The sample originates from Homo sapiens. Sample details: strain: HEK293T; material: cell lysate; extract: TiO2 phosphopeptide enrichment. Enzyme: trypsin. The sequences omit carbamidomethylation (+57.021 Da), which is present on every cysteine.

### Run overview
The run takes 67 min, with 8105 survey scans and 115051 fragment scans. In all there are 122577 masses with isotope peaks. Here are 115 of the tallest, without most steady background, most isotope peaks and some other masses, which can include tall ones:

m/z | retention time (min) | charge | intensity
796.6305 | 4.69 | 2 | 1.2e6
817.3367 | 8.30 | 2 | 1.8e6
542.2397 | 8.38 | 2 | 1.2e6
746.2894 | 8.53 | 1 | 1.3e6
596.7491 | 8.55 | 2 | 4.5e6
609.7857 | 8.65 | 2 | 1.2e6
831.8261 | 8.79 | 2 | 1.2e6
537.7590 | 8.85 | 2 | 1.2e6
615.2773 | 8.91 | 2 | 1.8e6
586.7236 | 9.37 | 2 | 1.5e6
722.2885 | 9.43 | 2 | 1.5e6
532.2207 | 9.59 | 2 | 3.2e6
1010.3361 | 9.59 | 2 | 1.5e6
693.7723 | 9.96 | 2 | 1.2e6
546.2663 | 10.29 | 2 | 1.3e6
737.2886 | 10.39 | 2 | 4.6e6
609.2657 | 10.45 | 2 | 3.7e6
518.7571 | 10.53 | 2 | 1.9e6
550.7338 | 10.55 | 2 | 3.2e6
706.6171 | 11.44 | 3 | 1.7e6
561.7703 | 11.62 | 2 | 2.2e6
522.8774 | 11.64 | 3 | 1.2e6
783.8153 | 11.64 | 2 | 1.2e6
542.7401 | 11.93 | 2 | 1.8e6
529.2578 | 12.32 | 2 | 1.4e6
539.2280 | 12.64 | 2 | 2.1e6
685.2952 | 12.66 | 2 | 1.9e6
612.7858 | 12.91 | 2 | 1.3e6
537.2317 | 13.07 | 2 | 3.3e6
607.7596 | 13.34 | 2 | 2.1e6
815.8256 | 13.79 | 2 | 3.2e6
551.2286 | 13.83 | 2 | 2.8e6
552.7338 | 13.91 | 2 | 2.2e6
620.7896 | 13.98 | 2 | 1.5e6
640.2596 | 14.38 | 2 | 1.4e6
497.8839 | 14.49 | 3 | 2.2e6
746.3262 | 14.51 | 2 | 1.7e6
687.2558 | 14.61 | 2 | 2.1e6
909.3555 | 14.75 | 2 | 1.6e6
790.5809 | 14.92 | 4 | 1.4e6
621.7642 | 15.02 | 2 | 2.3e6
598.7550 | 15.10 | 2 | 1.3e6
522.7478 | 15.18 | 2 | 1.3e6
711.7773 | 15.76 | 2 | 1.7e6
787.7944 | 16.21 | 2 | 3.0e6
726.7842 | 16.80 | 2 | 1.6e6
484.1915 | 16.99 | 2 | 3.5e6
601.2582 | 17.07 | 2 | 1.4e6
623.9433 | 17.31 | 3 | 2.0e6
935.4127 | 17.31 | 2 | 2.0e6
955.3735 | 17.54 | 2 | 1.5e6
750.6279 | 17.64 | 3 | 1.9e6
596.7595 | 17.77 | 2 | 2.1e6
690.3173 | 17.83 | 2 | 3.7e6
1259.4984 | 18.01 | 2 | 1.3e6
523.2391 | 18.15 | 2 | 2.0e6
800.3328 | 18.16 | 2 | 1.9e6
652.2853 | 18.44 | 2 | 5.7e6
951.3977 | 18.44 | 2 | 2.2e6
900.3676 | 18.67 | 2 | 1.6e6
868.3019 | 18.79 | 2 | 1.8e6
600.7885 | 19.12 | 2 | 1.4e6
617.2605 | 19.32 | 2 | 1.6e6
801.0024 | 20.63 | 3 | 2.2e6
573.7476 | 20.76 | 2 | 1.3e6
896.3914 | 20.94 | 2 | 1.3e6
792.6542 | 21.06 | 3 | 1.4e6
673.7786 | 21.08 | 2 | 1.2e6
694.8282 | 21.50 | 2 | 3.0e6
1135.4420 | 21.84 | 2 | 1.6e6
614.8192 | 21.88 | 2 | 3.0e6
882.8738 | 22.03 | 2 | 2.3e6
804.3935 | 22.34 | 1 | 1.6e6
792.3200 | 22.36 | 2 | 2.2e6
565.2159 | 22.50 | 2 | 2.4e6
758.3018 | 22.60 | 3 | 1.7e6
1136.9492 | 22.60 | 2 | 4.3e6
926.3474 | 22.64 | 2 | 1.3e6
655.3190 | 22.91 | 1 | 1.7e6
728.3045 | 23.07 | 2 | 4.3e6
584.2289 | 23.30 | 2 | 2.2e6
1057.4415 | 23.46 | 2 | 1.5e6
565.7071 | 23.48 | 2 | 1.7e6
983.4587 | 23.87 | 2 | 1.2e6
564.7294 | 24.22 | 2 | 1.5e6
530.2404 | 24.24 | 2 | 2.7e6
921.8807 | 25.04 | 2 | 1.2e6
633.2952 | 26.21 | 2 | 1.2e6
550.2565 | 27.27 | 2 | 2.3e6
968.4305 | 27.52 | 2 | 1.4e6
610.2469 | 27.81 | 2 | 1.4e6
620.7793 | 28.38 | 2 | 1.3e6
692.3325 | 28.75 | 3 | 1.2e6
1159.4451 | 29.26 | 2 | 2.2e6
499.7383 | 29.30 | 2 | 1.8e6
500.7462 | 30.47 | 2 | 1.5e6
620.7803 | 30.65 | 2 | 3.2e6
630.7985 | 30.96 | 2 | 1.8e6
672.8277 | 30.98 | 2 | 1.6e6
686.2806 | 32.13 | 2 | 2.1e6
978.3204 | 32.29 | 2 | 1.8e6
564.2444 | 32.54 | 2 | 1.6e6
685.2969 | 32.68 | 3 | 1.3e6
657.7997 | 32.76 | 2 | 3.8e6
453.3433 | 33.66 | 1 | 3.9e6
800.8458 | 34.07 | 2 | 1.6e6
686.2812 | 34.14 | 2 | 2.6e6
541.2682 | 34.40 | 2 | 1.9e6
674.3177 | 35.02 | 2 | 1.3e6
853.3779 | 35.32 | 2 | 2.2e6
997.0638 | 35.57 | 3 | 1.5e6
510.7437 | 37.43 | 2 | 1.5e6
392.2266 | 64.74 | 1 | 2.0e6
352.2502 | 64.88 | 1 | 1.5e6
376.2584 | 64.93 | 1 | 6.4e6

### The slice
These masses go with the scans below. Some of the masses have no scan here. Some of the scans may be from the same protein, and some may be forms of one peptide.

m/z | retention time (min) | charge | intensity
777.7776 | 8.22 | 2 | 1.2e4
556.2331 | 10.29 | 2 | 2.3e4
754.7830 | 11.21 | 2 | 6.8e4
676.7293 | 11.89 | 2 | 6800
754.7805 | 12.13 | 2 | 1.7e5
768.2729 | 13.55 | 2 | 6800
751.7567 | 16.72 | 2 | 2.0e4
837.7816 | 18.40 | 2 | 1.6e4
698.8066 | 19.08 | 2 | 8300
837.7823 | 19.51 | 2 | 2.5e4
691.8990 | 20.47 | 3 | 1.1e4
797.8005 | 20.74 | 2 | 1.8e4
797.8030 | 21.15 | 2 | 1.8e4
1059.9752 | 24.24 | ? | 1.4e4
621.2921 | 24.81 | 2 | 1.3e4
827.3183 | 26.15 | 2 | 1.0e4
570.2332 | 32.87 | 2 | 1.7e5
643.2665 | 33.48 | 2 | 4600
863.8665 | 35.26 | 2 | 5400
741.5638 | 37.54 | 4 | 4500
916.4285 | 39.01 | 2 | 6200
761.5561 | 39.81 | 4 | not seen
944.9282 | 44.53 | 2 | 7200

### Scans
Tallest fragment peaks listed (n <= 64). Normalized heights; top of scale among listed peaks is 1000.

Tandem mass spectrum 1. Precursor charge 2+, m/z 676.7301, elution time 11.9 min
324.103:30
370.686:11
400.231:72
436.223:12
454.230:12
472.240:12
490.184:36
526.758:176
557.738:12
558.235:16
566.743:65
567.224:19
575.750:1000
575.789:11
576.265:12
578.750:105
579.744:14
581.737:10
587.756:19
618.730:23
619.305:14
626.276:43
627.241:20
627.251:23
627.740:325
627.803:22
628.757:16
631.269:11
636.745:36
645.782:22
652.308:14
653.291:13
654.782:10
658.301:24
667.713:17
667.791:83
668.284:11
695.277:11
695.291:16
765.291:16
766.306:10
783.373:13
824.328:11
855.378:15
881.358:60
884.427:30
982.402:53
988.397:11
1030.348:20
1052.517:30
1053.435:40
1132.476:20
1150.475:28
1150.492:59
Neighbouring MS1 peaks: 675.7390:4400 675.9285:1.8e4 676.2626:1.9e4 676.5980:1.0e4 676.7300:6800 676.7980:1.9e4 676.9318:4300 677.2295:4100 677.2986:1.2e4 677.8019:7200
Peak assignments: none made
Proposed sequence: none found

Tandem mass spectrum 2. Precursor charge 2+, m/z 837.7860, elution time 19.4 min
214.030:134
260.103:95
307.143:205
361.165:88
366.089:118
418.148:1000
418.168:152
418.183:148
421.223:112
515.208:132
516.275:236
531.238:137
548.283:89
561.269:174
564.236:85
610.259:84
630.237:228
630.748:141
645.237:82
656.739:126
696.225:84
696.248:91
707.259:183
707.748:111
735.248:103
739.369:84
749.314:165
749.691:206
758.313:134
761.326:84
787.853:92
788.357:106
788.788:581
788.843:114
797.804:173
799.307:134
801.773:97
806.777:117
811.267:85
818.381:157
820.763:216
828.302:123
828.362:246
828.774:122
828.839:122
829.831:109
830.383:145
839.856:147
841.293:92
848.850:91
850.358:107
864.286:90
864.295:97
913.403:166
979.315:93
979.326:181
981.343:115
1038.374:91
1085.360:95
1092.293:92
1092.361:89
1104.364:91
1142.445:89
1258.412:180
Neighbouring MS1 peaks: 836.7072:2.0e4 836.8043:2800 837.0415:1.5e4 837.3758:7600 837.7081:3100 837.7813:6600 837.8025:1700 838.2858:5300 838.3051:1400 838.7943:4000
Peak assignments: y2 +Y[Phospho]R 418.148; y4 +YD 696.248; y5 +D 811.267; y8++ +RYE 630.237; b5 735.248; b6 +E 864.295; b7 +D 979.315; y7-H2O 1085.360; a5 707.259; p-H3PO4++ 788.788; p-H2O++ 828.774; internal DRYE 564.236
Proposed sequence: GY[Phospho]DRYEDYDY[Phospho]R
Confidence: strong

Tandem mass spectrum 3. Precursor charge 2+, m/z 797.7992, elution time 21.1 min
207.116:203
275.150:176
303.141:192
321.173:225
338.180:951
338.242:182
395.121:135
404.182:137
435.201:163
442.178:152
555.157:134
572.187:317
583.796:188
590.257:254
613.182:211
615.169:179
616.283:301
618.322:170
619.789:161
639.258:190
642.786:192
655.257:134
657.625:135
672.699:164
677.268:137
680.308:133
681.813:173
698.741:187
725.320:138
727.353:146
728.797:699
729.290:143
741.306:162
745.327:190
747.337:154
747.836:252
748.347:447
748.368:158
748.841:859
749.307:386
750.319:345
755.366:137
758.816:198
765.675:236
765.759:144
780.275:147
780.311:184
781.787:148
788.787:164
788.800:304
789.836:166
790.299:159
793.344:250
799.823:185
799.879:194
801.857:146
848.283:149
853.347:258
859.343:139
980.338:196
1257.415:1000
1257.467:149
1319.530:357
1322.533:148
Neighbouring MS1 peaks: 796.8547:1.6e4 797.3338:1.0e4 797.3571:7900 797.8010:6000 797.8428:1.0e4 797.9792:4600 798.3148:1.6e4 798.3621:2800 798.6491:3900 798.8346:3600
Relative to scan 2, the neutral mass is about 79.97 Da lighter. Shifted by that mass, divided by the ion's charge: that scan's y2 to 338.180, y4 to 616.283, y8++ to 590.257.
Peak assignments: y2 +YR 338.180; y4 +YD 616.283; y8++ 590.257; b4 572.187; b9 1257.415; y3-H2O 435.201; y9-NH3++ 639.258; b4-NH3 555.157; p-H2O++ 788.787
Proposed sequence: GY[Phospho]DRYEDYDYR
Confidence: strong

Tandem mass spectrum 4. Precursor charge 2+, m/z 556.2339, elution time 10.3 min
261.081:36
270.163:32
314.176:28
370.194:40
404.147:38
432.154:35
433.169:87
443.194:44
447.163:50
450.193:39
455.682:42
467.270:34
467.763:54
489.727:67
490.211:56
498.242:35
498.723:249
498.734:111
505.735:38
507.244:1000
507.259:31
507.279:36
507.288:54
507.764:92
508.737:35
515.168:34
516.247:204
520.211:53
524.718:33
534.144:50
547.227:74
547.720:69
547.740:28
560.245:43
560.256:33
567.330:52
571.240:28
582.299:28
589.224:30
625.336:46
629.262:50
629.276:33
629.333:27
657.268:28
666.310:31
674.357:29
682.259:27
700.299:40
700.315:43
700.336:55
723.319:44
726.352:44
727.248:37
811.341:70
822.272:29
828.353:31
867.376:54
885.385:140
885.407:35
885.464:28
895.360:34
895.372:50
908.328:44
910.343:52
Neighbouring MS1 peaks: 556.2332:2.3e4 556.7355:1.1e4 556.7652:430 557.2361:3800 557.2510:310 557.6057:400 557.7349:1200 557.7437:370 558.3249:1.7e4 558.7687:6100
Peak assignments: y3 +Y[Phospho]GK 447.163; y4 +L 560.245; y5 +S[Phospho] 727.248; b3 +KGQ 314.176; b7 908.328; y5-H3PO4 629.276; y6-H3PO4 700.299; y7-H3PO4 828.353; y8-H3PO4 885.385; y8-H3PO4++ 443.194; b6-H3PO4 567.330; b8-H3PO4 867.376; p-H3PO4++ 507.244; p-H2O++ 547.227; p-NH3++ 547.720
Proposed sequence: KGQAS[Phospho]LY[Phospho]GK
Confidence: very strong

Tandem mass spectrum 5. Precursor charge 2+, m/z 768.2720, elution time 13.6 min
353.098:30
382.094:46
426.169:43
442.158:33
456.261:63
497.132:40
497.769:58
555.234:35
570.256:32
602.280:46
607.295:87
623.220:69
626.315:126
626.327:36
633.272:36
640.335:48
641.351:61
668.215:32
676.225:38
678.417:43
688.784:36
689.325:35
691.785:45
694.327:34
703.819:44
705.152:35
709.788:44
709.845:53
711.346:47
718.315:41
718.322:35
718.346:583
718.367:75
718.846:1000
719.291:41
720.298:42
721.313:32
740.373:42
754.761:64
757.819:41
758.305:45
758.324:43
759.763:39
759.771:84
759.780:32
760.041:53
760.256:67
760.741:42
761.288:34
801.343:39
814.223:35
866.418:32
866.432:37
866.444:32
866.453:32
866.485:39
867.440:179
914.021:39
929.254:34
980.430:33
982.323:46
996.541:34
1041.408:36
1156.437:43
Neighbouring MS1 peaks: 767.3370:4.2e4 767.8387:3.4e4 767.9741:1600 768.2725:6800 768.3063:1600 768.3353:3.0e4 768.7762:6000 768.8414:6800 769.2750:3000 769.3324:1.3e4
Peak assignments: y5 607.295; y6 +S 694.327; b7 929.254; a2 353.098; p-H3PO4++ 719.291; p-NH3++ 759.763
Proposed sequence: HY[Phospho]DCGESGNNFR
Confidence: weak

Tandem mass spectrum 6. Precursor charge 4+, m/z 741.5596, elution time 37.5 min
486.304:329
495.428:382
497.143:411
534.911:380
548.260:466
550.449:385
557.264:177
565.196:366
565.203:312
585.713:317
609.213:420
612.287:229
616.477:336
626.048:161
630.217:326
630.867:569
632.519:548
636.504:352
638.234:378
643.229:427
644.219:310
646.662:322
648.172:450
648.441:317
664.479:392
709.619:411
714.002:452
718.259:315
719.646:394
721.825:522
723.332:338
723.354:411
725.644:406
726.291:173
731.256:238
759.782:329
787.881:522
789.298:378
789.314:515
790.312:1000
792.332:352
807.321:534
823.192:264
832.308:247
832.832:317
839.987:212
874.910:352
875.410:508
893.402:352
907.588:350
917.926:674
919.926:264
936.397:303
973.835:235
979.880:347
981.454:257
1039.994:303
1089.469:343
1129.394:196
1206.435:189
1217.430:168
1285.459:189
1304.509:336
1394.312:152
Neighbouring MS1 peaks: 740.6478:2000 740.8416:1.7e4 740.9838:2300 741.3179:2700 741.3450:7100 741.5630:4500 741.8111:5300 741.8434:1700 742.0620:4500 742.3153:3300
Peak assignments: y11++ 723.354; y15++ 917.926; y15+++ 612.287; y17+++ +PY[Phospho] 725.644; b6 789.314; b8 +PY[Phospho] 1129.394; b8++ 565.196; b12++ 759.782; b10-H2O 1285.459; b10-H2O++ 643.229
Proposed sequence: ASHHIY[Phospho]PY[Phospho]SSSQDDEEWLRPVMR
Confidence: weak

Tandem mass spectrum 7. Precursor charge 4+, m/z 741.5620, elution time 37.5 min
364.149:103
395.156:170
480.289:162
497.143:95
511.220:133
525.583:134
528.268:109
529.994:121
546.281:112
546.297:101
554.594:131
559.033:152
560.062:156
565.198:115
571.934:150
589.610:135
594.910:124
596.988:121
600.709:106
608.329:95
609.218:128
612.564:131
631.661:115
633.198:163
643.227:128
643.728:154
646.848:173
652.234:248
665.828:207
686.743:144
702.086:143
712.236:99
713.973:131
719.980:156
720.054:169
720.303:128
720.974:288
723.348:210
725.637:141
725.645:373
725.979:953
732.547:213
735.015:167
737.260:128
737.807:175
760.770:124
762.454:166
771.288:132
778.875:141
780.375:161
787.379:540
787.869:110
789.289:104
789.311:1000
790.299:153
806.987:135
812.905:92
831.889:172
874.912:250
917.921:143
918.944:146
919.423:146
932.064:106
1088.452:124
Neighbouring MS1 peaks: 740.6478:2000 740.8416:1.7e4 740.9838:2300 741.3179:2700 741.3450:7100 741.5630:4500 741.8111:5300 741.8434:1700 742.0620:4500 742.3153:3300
Peak assignments: y9++ 608.329; y10++ +D 665.828; y11++ +D 723.348; y12++ +Q 787.379; y15++ +SSS 917.921; y17+++ +PY[Phospho] 725.645; b5 546.281; b6 +Y[Phospho] 789.311; b6++ 395.156; b8++ +PY[Phospho] 565.198; b10++ +SS 652.234; y12-NH3++ 778.875; b5-H2O 528.268; b6-H2O 771.288; b10-H2O++ 643.227; b11-H2O++ 686.743; b10-H2O++ isotope 643.728; y17+++ isotope 725.979
Proposed sequence: ASHHIY[Phospho]PY[Phospho]SSSQDDEEWLRPVMR
Confidence: moderate

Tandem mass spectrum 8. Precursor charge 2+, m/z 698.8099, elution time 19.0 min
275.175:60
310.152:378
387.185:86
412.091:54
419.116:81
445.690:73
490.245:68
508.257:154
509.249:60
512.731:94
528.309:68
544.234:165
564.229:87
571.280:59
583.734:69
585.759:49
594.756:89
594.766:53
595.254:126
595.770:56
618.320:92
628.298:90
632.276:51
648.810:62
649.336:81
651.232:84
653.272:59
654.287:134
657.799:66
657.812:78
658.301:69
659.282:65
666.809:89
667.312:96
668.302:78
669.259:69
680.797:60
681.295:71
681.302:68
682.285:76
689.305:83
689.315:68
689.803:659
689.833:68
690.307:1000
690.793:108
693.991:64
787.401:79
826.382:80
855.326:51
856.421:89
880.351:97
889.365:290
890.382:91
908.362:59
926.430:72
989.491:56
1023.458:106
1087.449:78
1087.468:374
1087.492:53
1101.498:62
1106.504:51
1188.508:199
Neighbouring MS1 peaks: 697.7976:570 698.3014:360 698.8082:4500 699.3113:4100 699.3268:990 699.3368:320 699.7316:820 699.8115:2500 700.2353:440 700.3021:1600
Peak assignments: none made
Proposed sequence: not identified

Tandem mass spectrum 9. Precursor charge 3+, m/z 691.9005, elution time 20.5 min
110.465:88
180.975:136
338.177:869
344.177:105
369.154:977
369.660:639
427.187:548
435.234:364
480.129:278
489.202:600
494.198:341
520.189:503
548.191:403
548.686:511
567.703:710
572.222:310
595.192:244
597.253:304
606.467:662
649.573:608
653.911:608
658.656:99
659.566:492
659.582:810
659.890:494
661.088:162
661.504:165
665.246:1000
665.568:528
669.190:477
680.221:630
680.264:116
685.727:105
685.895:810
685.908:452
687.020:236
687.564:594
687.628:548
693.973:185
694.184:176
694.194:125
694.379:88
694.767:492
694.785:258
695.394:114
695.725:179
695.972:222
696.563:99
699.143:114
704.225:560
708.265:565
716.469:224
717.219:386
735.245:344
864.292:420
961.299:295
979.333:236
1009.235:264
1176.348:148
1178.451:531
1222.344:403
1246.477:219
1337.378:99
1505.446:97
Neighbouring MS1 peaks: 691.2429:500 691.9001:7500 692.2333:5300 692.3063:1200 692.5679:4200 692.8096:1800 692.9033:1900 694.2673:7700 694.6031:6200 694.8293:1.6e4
Peak assignments: y2 +YR 338.177; y4++ +Y[Phospho]R 369.154; y6++ +Y[Phospho]D 548.191; b5 735.245; b6 +E 864.292; b7 +D 979.333; b8 +Y[Phospho] 1222.344; b9 +D 1337.378; b9++ 669.190; b7-H2O 961.299; p-H2O+++ 685.895
Proposed sequence: GY[Phospho]DRYEDY[Phospho]DY[Phospho]RYR
Confidence: very weak
Lower-ranked matches: GYDRY[Phospho]EDY[Phospho]DY[Phospho]RYR - very weak; GY[Phospho]DRYEDY[Phospho]DYRY[Phospho]R - very weak; GYDRY[Phospho]EDY[Phospho]DYRY[Phospho]R - very weak
The peaks do not settle the modification site.

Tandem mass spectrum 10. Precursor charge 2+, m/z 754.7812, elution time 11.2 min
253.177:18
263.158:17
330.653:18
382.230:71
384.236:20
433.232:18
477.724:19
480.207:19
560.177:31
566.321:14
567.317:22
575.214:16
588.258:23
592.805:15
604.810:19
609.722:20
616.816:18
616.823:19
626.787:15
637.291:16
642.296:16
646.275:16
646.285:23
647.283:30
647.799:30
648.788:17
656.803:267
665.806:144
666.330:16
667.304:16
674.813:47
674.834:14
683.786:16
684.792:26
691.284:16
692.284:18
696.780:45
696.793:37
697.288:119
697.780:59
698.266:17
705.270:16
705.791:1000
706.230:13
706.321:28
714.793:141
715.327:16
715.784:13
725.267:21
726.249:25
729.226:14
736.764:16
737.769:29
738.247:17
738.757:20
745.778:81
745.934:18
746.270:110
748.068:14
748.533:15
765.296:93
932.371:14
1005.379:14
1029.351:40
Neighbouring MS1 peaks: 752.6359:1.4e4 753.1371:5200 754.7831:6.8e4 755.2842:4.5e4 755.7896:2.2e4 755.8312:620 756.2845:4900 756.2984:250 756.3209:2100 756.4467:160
Peak assignments: y5 765.296; y7 +PS[Phospho] 1029.351; b3 +RRS[Phospho] 480.207; b3-H3PO4 382.230; b5-H3PO4 646.285; b5-H2O 726.249; b8-H3PO4++ 575.214; p-H3PO4++ 705.791; p-H2O++ 745.778; p-NH3++ 746.270
Proposed sequence: RRS[Phospho]PS[Phospho]PYY[Phospho]SR
Confidence: very weak
Lower-ranked matches: RRS[Phospho]PS[Phospho]PY[Phospho]YSR - very weak
The peaks do not settle the modification site.

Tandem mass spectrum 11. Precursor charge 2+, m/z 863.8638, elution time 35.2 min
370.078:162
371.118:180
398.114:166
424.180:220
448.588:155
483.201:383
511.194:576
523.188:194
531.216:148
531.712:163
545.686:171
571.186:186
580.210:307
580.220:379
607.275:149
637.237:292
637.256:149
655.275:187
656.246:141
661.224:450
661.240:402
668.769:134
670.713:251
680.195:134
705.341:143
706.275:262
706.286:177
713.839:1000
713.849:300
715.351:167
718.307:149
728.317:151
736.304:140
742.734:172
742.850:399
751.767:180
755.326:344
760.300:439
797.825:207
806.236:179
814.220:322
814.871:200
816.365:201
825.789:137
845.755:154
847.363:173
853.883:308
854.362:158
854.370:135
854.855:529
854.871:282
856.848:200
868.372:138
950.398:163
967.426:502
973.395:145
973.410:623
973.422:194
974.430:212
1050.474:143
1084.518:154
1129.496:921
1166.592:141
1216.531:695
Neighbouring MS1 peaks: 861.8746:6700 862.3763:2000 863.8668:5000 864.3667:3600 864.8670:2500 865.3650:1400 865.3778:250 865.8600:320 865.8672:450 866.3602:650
Peak assignments: y4 661.240; y5 +V 760.300; y7 +NV 973.410; y9 +GV 1129.496; y10 +S 1216.531; y12++ +PL 713.839; b3 +Y[Phospho]GP 398.114; b4 +L 511.194; b9 967.426; b5-H2O 580.220; b6-H2O 637.237; b7-H2O 736.304; b9-NH3 950.398; a4 483.201; p-H3PO4++ 814.871; p-H2O++ 854.855
Proposed sequence: Y[Phospho]GPLSGVNVVY[Phospho]DQR
Confidence: very strong

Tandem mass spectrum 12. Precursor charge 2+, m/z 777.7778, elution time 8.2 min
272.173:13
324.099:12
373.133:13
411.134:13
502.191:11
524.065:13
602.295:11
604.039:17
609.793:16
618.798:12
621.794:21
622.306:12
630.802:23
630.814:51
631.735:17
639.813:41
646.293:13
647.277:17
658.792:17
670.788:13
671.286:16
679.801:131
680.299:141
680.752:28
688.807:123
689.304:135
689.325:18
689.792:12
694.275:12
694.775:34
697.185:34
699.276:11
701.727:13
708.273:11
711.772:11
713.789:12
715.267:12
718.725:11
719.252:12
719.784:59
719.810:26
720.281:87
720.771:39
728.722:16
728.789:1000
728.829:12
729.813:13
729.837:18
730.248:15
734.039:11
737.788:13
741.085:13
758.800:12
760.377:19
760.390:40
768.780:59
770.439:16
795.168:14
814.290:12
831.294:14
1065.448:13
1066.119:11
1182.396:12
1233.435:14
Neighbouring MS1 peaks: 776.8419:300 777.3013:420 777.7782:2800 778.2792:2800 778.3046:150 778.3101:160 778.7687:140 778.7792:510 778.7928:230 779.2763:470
Peak assignments: none made
Proposed sequence: unidentified

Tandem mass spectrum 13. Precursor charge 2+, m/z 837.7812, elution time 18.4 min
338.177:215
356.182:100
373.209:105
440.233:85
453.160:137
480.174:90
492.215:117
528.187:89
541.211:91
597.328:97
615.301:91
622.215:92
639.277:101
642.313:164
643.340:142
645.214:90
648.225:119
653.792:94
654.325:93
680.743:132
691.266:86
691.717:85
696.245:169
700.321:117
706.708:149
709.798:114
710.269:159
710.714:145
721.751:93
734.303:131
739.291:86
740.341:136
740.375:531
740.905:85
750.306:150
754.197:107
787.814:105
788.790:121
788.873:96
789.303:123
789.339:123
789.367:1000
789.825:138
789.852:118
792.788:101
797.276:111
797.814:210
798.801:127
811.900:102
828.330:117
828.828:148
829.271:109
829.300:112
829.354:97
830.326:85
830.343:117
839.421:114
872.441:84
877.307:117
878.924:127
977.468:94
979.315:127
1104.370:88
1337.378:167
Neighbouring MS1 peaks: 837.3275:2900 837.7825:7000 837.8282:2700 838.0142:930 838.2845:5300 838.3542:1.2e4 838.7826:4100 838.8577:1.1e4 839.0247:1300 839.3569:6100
Against scan 3, the neutral mass is about 79.96 Da heavier. Shared peaks include scan 3's y2. Moved by the same mass: scan 3's b9 to 1337.378, y4 to 696.245.
Peak assignments: y2 +YR 338.177; y4 +Y[Phospho]D 696.245; b4 492.215; b7 +Y[Phospho]ED 979.315; b9 +Y[Phospho]D 1337.378; p-H3PO4++ 788.790; p-NH3++ 829.271
Proposed sequence: GYDRY[Phospho]EDY[Phospho]DYR
Confidence: strong

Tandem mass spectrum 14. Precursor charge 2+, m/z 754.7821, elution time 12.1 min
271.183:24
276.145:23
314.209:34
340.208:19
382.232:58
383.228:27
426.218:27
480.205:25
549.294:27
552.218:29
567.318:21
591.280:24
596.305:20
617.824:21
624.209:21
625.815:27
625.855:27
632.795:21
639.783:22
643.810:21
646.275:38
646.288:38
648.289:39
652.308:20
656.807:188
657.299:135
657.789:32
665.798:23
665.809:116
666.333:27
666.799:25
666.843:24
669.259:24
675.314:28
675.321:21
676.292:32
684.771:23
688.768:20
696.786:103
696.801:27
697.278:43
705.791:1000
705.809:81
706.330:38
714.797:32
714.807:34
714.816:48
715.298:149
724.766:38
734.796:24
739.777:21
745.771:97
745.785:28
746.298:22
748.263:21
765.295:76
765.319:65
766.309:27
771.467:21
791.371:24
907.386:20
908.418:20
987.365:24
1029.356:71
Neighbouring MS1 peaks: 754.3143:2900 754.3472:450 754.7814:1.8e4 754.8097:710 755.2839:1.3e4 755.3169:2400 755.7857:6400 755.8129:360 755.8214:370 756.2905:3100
Peak assignments: none made
Proposed sequence: not identified

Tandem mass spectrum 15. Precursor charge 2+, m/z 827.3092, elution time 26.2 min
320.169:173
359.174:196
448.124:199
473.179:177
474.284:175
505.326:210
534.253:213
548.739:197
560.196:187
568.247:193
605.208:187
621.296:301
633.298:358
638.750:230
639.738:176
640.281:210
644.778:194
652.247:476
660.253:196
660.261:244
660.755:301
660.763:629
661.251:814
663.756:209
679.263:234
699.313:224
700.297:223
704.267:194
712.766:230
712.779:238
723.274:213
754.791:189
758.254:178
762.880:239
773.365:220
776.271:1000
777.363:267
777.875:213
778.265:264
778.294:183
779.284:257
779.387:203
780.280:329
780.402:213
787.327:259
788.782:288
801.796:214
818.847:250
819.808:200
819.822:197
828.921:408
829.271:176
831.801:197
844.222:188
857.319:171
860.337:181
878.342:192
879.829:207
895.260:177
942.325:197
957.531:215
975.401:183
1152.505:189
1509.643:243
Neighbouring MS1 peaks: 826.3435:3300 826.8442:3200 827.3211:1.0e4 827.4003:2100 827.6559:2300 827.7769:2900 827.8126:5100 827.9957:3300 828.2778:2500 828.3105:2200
Peak assignments: y5 776.271; y10++ 712.779; b6 779.284; b7 +V 878.342; b8 +P 975.401; y5-H2O 758.254; y6-H2O 857.319; y9-H2O++ 639.738; y10-NH3++ 704.267; b7-H2O 860.337
Proposed sequence: DNQNFCVPCY[Phospho]EK
Confidence: strong

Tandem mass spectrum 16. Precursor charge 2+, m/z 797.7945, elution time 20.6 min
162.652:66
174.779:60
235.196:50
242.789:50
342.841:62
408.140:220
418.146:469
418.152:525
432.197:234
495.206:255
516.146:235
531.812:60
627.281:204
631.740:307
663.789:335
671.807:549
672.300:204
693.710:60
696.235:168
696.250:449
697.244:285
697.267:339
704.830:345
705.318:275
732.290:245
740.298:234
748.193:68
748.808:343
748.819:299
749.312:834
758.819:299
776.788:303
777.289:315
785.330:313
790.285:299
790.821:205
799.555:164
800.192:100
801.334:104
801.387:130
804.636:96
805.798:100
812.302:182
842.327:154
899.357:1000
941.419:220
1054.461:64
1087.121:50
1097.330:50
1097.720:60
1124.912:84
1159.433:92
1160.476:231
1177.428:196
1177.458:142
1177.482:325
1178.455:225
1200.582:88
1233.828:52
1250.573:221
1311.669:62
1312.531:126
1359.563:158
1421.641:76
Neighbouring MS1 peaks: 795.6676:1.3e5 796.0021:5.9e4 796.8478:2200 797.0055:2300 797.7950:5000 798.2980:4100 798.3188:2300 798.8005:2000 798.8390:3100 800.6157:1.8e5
Peak assignments: y2 +Y[Phospho]R 418.146; y4 +YD 696.235; b7 899.357; b9 +YD 1177.428; y3-NH3 516.146; b9-H2O 1159.433; p-H3PO4++ 748.808
Proposed sequence: GYDRYEDYDY[Phospho]R
Confidence: weak

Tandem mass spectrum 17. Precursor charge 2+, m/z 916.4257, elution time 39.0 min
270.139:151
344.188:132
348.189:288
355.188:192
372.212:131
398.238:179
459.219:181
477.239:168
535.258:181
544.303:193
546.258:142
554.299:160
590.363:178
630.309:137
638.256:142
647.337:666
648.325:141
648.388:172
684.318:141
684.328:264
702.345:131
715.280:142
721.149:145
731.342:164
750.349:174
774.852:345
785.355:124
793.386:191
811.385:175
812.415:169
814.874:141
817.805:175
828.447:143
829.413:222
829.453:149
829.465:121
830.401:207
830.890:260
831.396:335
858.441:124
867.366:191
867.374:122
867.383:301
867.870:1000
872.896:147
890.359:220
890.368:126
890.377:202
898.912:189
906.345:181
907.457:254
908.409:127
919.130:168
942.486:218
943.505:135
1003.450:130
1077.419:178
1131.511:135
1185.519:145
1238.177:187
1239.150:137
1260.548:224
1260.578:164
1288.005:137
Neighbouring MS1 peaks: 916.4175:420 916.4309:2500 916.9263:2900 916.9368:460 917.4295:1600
Peak assignments: y3 +NSK 348.189; y4 +E 477.239; y6 +GL 647.337; y7 +Y[Phospho] 890.368; y8 +I 1003.450; y9 +Q 1131.511; y10 +E 1260.548; y14++ 830.890; b5 459.219; b8 +LEQ 829.413; b9 +I 942.486; b10 +Y[Phospho] 1185.519; y6-NH3 630.309; b6-H2O 554.299; b7-NH3 684.318; b8-H2O 811.385; y14++ isotope 831.396
Proposed sequence: GNLSSLEQIY[Phospho]GLENSK
Confidence: very strong

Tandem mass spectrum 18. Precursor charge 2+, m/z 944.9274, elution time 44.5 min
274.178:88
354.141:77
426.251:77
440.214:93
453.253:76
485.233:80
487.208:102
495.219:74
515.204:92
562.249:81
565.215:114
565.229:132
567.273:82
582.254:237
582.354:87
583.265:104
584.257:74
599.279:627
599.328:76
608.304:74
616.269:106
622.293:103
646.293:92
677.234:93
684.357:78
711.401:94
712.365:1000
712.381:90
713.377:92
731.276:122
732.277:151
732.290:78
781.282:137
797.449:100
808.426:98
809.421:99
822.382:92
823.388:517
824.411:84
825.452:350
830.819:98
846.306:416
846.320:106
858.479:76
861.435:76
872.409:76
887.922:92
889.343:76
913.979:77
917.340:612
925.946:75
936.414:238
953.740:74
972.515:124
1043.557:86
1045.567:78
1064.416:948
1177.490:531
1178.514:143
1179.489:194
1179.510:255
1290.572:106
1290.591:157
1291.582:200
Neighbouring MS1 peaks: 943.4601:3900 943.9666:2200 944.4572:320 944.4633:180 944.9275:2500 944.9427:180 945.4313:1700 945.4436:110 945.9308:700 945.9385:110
Peak assignments: y3 +Y[Phospho]PR 515.204; y5 +DT 731.276; y6 +D 846.306; y7 +A 917.340; y8 +F 1064.416; y9 +I 1177.490; y10 +I 1290.572; y13++ +NQL 823.388; y14++ +E 887.922; b5 599.279; b6 +I 712.365; b7 +I 825.452; b8 +F 972.515; b9 +A 1043.557; b5-NH3 582.254; b7-NH3 808.426; a7 797.449; p-NH3++ 936.414
Proposed sequence: NENQLIIFADDTY[Phospho]PR
Confidence: very strong

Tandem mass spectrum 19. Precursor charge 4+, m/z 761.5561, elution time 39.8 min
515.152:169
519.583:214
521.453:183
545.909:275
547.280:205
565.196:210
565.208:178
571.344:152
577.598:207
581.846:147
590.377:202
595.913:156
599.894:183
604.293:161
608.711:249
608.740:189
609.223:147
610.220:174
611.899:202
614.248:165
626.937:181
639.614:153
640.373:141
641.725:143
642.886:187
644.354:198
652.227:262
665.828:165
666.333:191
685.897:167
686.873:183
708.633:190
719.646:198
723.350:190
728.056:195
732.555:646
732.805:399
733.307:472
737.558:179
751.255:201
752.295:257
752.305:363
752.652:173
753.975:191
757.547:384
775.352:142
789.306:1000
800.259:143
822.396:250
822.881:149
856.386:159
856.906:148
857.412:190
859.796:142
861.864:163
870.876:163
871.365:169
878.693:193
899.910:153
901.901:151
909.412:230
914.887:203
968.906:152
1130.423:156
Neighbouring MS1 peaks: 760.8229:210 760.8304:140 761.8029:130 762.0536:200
Peak assignments: none made
Proposed sequence: no reliable match

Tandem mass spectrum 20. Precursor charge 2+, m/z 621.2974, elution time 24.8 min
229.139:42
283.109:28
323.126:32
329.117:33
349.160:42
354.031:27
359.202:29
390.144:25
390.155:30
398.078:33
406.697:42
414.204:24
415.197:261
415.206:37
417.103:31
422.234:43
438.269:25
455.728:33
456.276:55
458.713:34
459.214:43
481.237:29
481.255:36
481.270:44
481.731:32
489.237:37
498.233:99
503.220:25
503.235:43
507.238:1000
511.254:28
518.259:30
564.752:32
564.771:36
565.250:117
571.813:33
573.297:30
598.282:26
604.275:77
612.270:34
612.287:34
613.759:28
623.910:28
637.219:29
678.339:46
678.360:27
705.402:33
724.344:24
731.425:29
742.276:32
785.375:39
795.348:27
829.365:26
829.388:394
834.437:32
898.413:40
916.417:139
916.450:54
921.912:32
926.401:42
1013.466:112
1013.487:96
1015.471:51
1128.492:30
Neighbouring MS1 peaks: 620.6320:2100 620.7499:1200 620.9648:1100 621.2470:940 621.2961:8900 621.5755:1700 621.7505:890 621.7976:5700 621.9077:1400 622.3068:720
Peak assignments: y2 +Y[Phospho]K 390.144; y4 +TI 604.275; y6 +PQ 829.388; y6++ 415.197; y7 +S 916.417; y7++ 458.713; y8 +P 1013.466; y8++ 507.238; y9 +D 1128.492; y9++ 564.752; y7-H2O 898.413; y8-H2O++ 498.233; b8-H2O 834.437; p-H2O++ 612.287; internal PSPQT 511.254
Proposed sequence: LDPSPQTIY[Phospho]K
Confidence: very strong

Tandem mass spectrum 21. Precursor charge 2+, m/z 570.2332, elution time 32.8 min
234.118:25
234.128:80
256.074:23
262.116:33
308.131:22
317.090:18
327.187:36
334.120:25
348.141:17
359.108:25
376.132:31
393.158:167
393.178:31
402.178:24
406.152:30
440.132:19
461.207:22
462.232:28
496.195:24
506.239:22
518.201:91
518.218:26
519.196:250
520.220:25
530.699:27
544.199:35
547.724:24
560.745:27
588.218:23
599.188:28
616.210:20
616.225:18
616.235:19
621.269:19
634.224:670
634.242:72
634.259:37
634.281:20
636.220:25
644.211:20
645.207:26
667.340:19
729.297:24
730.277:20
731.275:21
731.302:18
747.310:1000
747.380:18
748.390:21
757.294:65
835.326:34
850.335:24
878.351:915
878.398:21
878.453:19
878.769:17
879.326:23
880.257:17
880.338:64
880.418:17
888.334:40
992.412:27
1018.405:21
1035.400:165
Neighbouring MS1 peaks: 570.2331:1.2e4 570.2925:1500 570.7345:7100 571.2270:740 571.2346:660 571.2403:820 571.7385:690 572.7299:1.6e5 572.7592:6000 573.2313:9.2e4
Peak assignments: y3 +TY[Phospho]R 519.196; y4 +D 634.224; y5 +I 747.310; y6 +M 878.351; b2 +NF 262.116; b3 +M 393.158; b4 +I 506.239; b5 +D 621.269; y4-H2O 616.210; y5-H2O 729.297; y5-NH3 730.277; b3-NH3 376.132; a2 234.128; internal MIDT 461.207
Proposed sequence: NFMIDTY[Phospho]R
Confidence: very strong

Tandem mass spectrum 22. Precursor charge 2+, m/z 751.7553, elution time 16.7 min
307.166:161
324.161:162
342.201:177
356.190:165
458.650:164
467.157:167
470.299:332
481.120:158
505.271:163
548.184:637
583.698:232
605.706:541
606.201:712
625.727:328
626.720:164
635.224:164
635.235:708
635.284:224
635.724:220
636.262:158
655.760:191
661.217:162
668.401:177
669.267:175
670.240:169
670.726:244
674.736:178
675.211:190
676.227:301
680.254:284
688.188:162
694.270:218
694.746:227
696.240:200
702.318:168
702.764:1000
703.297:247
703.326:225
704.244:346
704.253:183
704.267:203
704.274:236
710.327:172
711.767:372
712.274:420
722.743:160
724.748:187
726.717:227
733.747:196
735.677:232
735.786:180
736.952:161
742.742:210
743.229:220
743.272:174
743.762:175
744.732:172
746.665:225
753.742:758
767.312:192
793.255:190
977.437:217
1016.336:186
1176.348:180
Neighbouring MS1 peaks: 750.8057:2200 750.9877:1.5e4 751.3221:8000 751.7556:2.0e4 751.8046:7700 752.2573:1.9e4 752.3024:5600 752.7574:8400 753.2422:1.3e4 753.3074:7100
Peak assignments: y6++ 548.184; y7++ +D 605.706; y8-H2O++ 661.217; p-H3PO4++ 702.764; p-H2O++ 742.742; p-NH3++ 743.229
Proposed sequence: YEDY[Phospho]DY[Phospho]RYR
Confidence: weak
Lower-ranked matches: YEDYDY[Phospho]RY[Phospho]R - very weak; YEDY[Phospho]DYRY[Phospho]R - very weak
The peaks do not settle the modification site.

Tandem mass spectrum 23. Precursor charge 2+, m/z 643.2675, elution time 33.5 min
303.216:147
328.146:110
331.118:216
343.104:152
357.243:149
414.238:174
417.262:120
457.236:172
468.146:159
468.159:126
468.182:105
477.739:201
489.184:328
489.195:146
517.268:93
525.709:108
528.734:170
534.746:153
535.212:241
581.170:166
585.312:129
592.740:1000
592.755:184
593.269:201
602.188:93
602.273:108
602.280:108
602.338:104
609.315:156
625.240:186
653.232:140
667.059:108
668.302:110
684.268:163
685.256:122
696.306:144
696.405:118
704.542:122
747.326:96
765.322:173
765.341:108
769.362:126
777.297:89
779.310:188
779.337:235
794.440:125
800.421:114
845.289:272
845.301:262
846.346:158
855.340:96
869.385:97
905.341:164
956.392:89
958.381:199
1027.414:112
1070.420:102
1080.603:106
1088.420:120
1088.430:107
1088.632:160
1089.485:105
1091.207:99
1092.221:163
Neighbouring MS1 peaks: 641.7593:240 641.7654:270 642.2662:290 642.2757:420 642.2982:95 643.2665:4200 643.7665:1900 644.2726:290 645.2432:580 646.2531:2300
Peak assignments: y3 +AY[Phospho]R 489.184; y4 +L 602.273; y5 +Y[Phospho] 845.301; y6 +I 958.381; y8++ +PE 592.740; b3 +TPE 328.146; b5 +IY[Phospho] 684.268; y7-NH3 1070.420; y7-H2O++ 535.212; b6-H2O 779.337
Proposed sequence: TPEIY[Phospho]LAY[Phospho]R
Confidence: very strong

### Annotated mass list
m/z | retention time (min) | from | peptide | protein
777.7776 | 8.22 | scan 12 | no label | -
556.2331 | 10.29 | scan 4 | KGQAS[Phospho]LY[Phospho]GK | SMARCC1
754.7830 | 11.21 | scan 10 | RRS[Phospho]PS[Phospho]PYY[Phospho]SR (only a guess) | TRA2A (or a close relative), if the peptide is right
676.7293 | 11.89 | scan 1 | no label | -
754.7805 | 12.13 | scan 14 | no label | -
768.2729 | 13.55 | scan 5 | HY[Phospho]DCGESGNNFR (uncertain) | ZNF33A (or a close relative), if the peptide is right
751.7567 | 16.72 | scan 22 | YEDY[Phospho]DY[Phospho]RYR (site uncertain) | TRA2A
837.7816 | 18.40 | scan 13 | GYDRY[Phospho]EDY[Phospho]DYR | TRA2A
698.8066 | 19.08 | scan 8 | no label | -
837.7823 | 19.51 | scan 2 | GY[Phospho]DRYEDYDY[Phospho]R | TRA2A
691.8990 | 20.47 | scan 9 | GY[Phospho]DRYEDY[Phospho]DY[Phospho]RYR (site uncertain) | TRA2A
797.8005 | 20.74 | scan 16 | GYDRYEDYDY[Phospho]R (uncertain) | TRA2A, if the peptide is right
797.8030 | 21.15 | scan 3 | GY[Phospho]DRYEDYDYR | TRA2A
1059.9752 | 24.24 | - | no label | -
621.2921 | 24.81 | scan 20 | LDPSPQTIY[Phospho]K | EIF4G2
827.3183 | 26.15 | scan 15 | DNQNFCVPCY[Phospho]EK | FHL2
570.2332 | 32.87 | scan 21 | NFMIDTY[Phospho]R | SMARCC1 (or a close relative)
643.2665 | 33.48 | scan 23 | TPEIY[Phospho]LAY[Phospho]R | SMARCC1 (or a close relative)
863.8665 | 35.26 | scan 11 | Y[Phospho]GPLSGVNVVY[Phospho]DQR | TRA2A
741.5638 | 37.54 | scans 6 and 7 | ASHHIY[Phospho]PY[Phospho]SSSQDDEEWLRPVMR (uncertain) | SMARCC1, if the peptide is right
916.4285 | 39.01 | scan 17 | GNLSSLEQIY[Phospho]GLENSK | RAD17
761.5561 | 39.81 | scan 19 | no label | -
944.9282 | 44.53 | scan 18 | NENQLIIFADDTY[Phospho]PR | SF3B3

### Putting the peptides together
- Scans 2, 3, 9, 11, 13 and 22: 4 peptides of Transformer-2 protein homolog alpha (TRA2A, Q13595). These scans cover residues 142-155 and 245-257 of its 282 residues. Scans 10 and 16 may belong here too.
- Scans 4, 21 and 23: 3 peptides of SWI/SNF complex subunit SMARCC1 (SMARCC1, Q92922). These scans cover residues 346-354 and 483-499 of its 1105 residues. 2 of the peptides could also come from a close relative. Scans 6 and 7 may belong here too.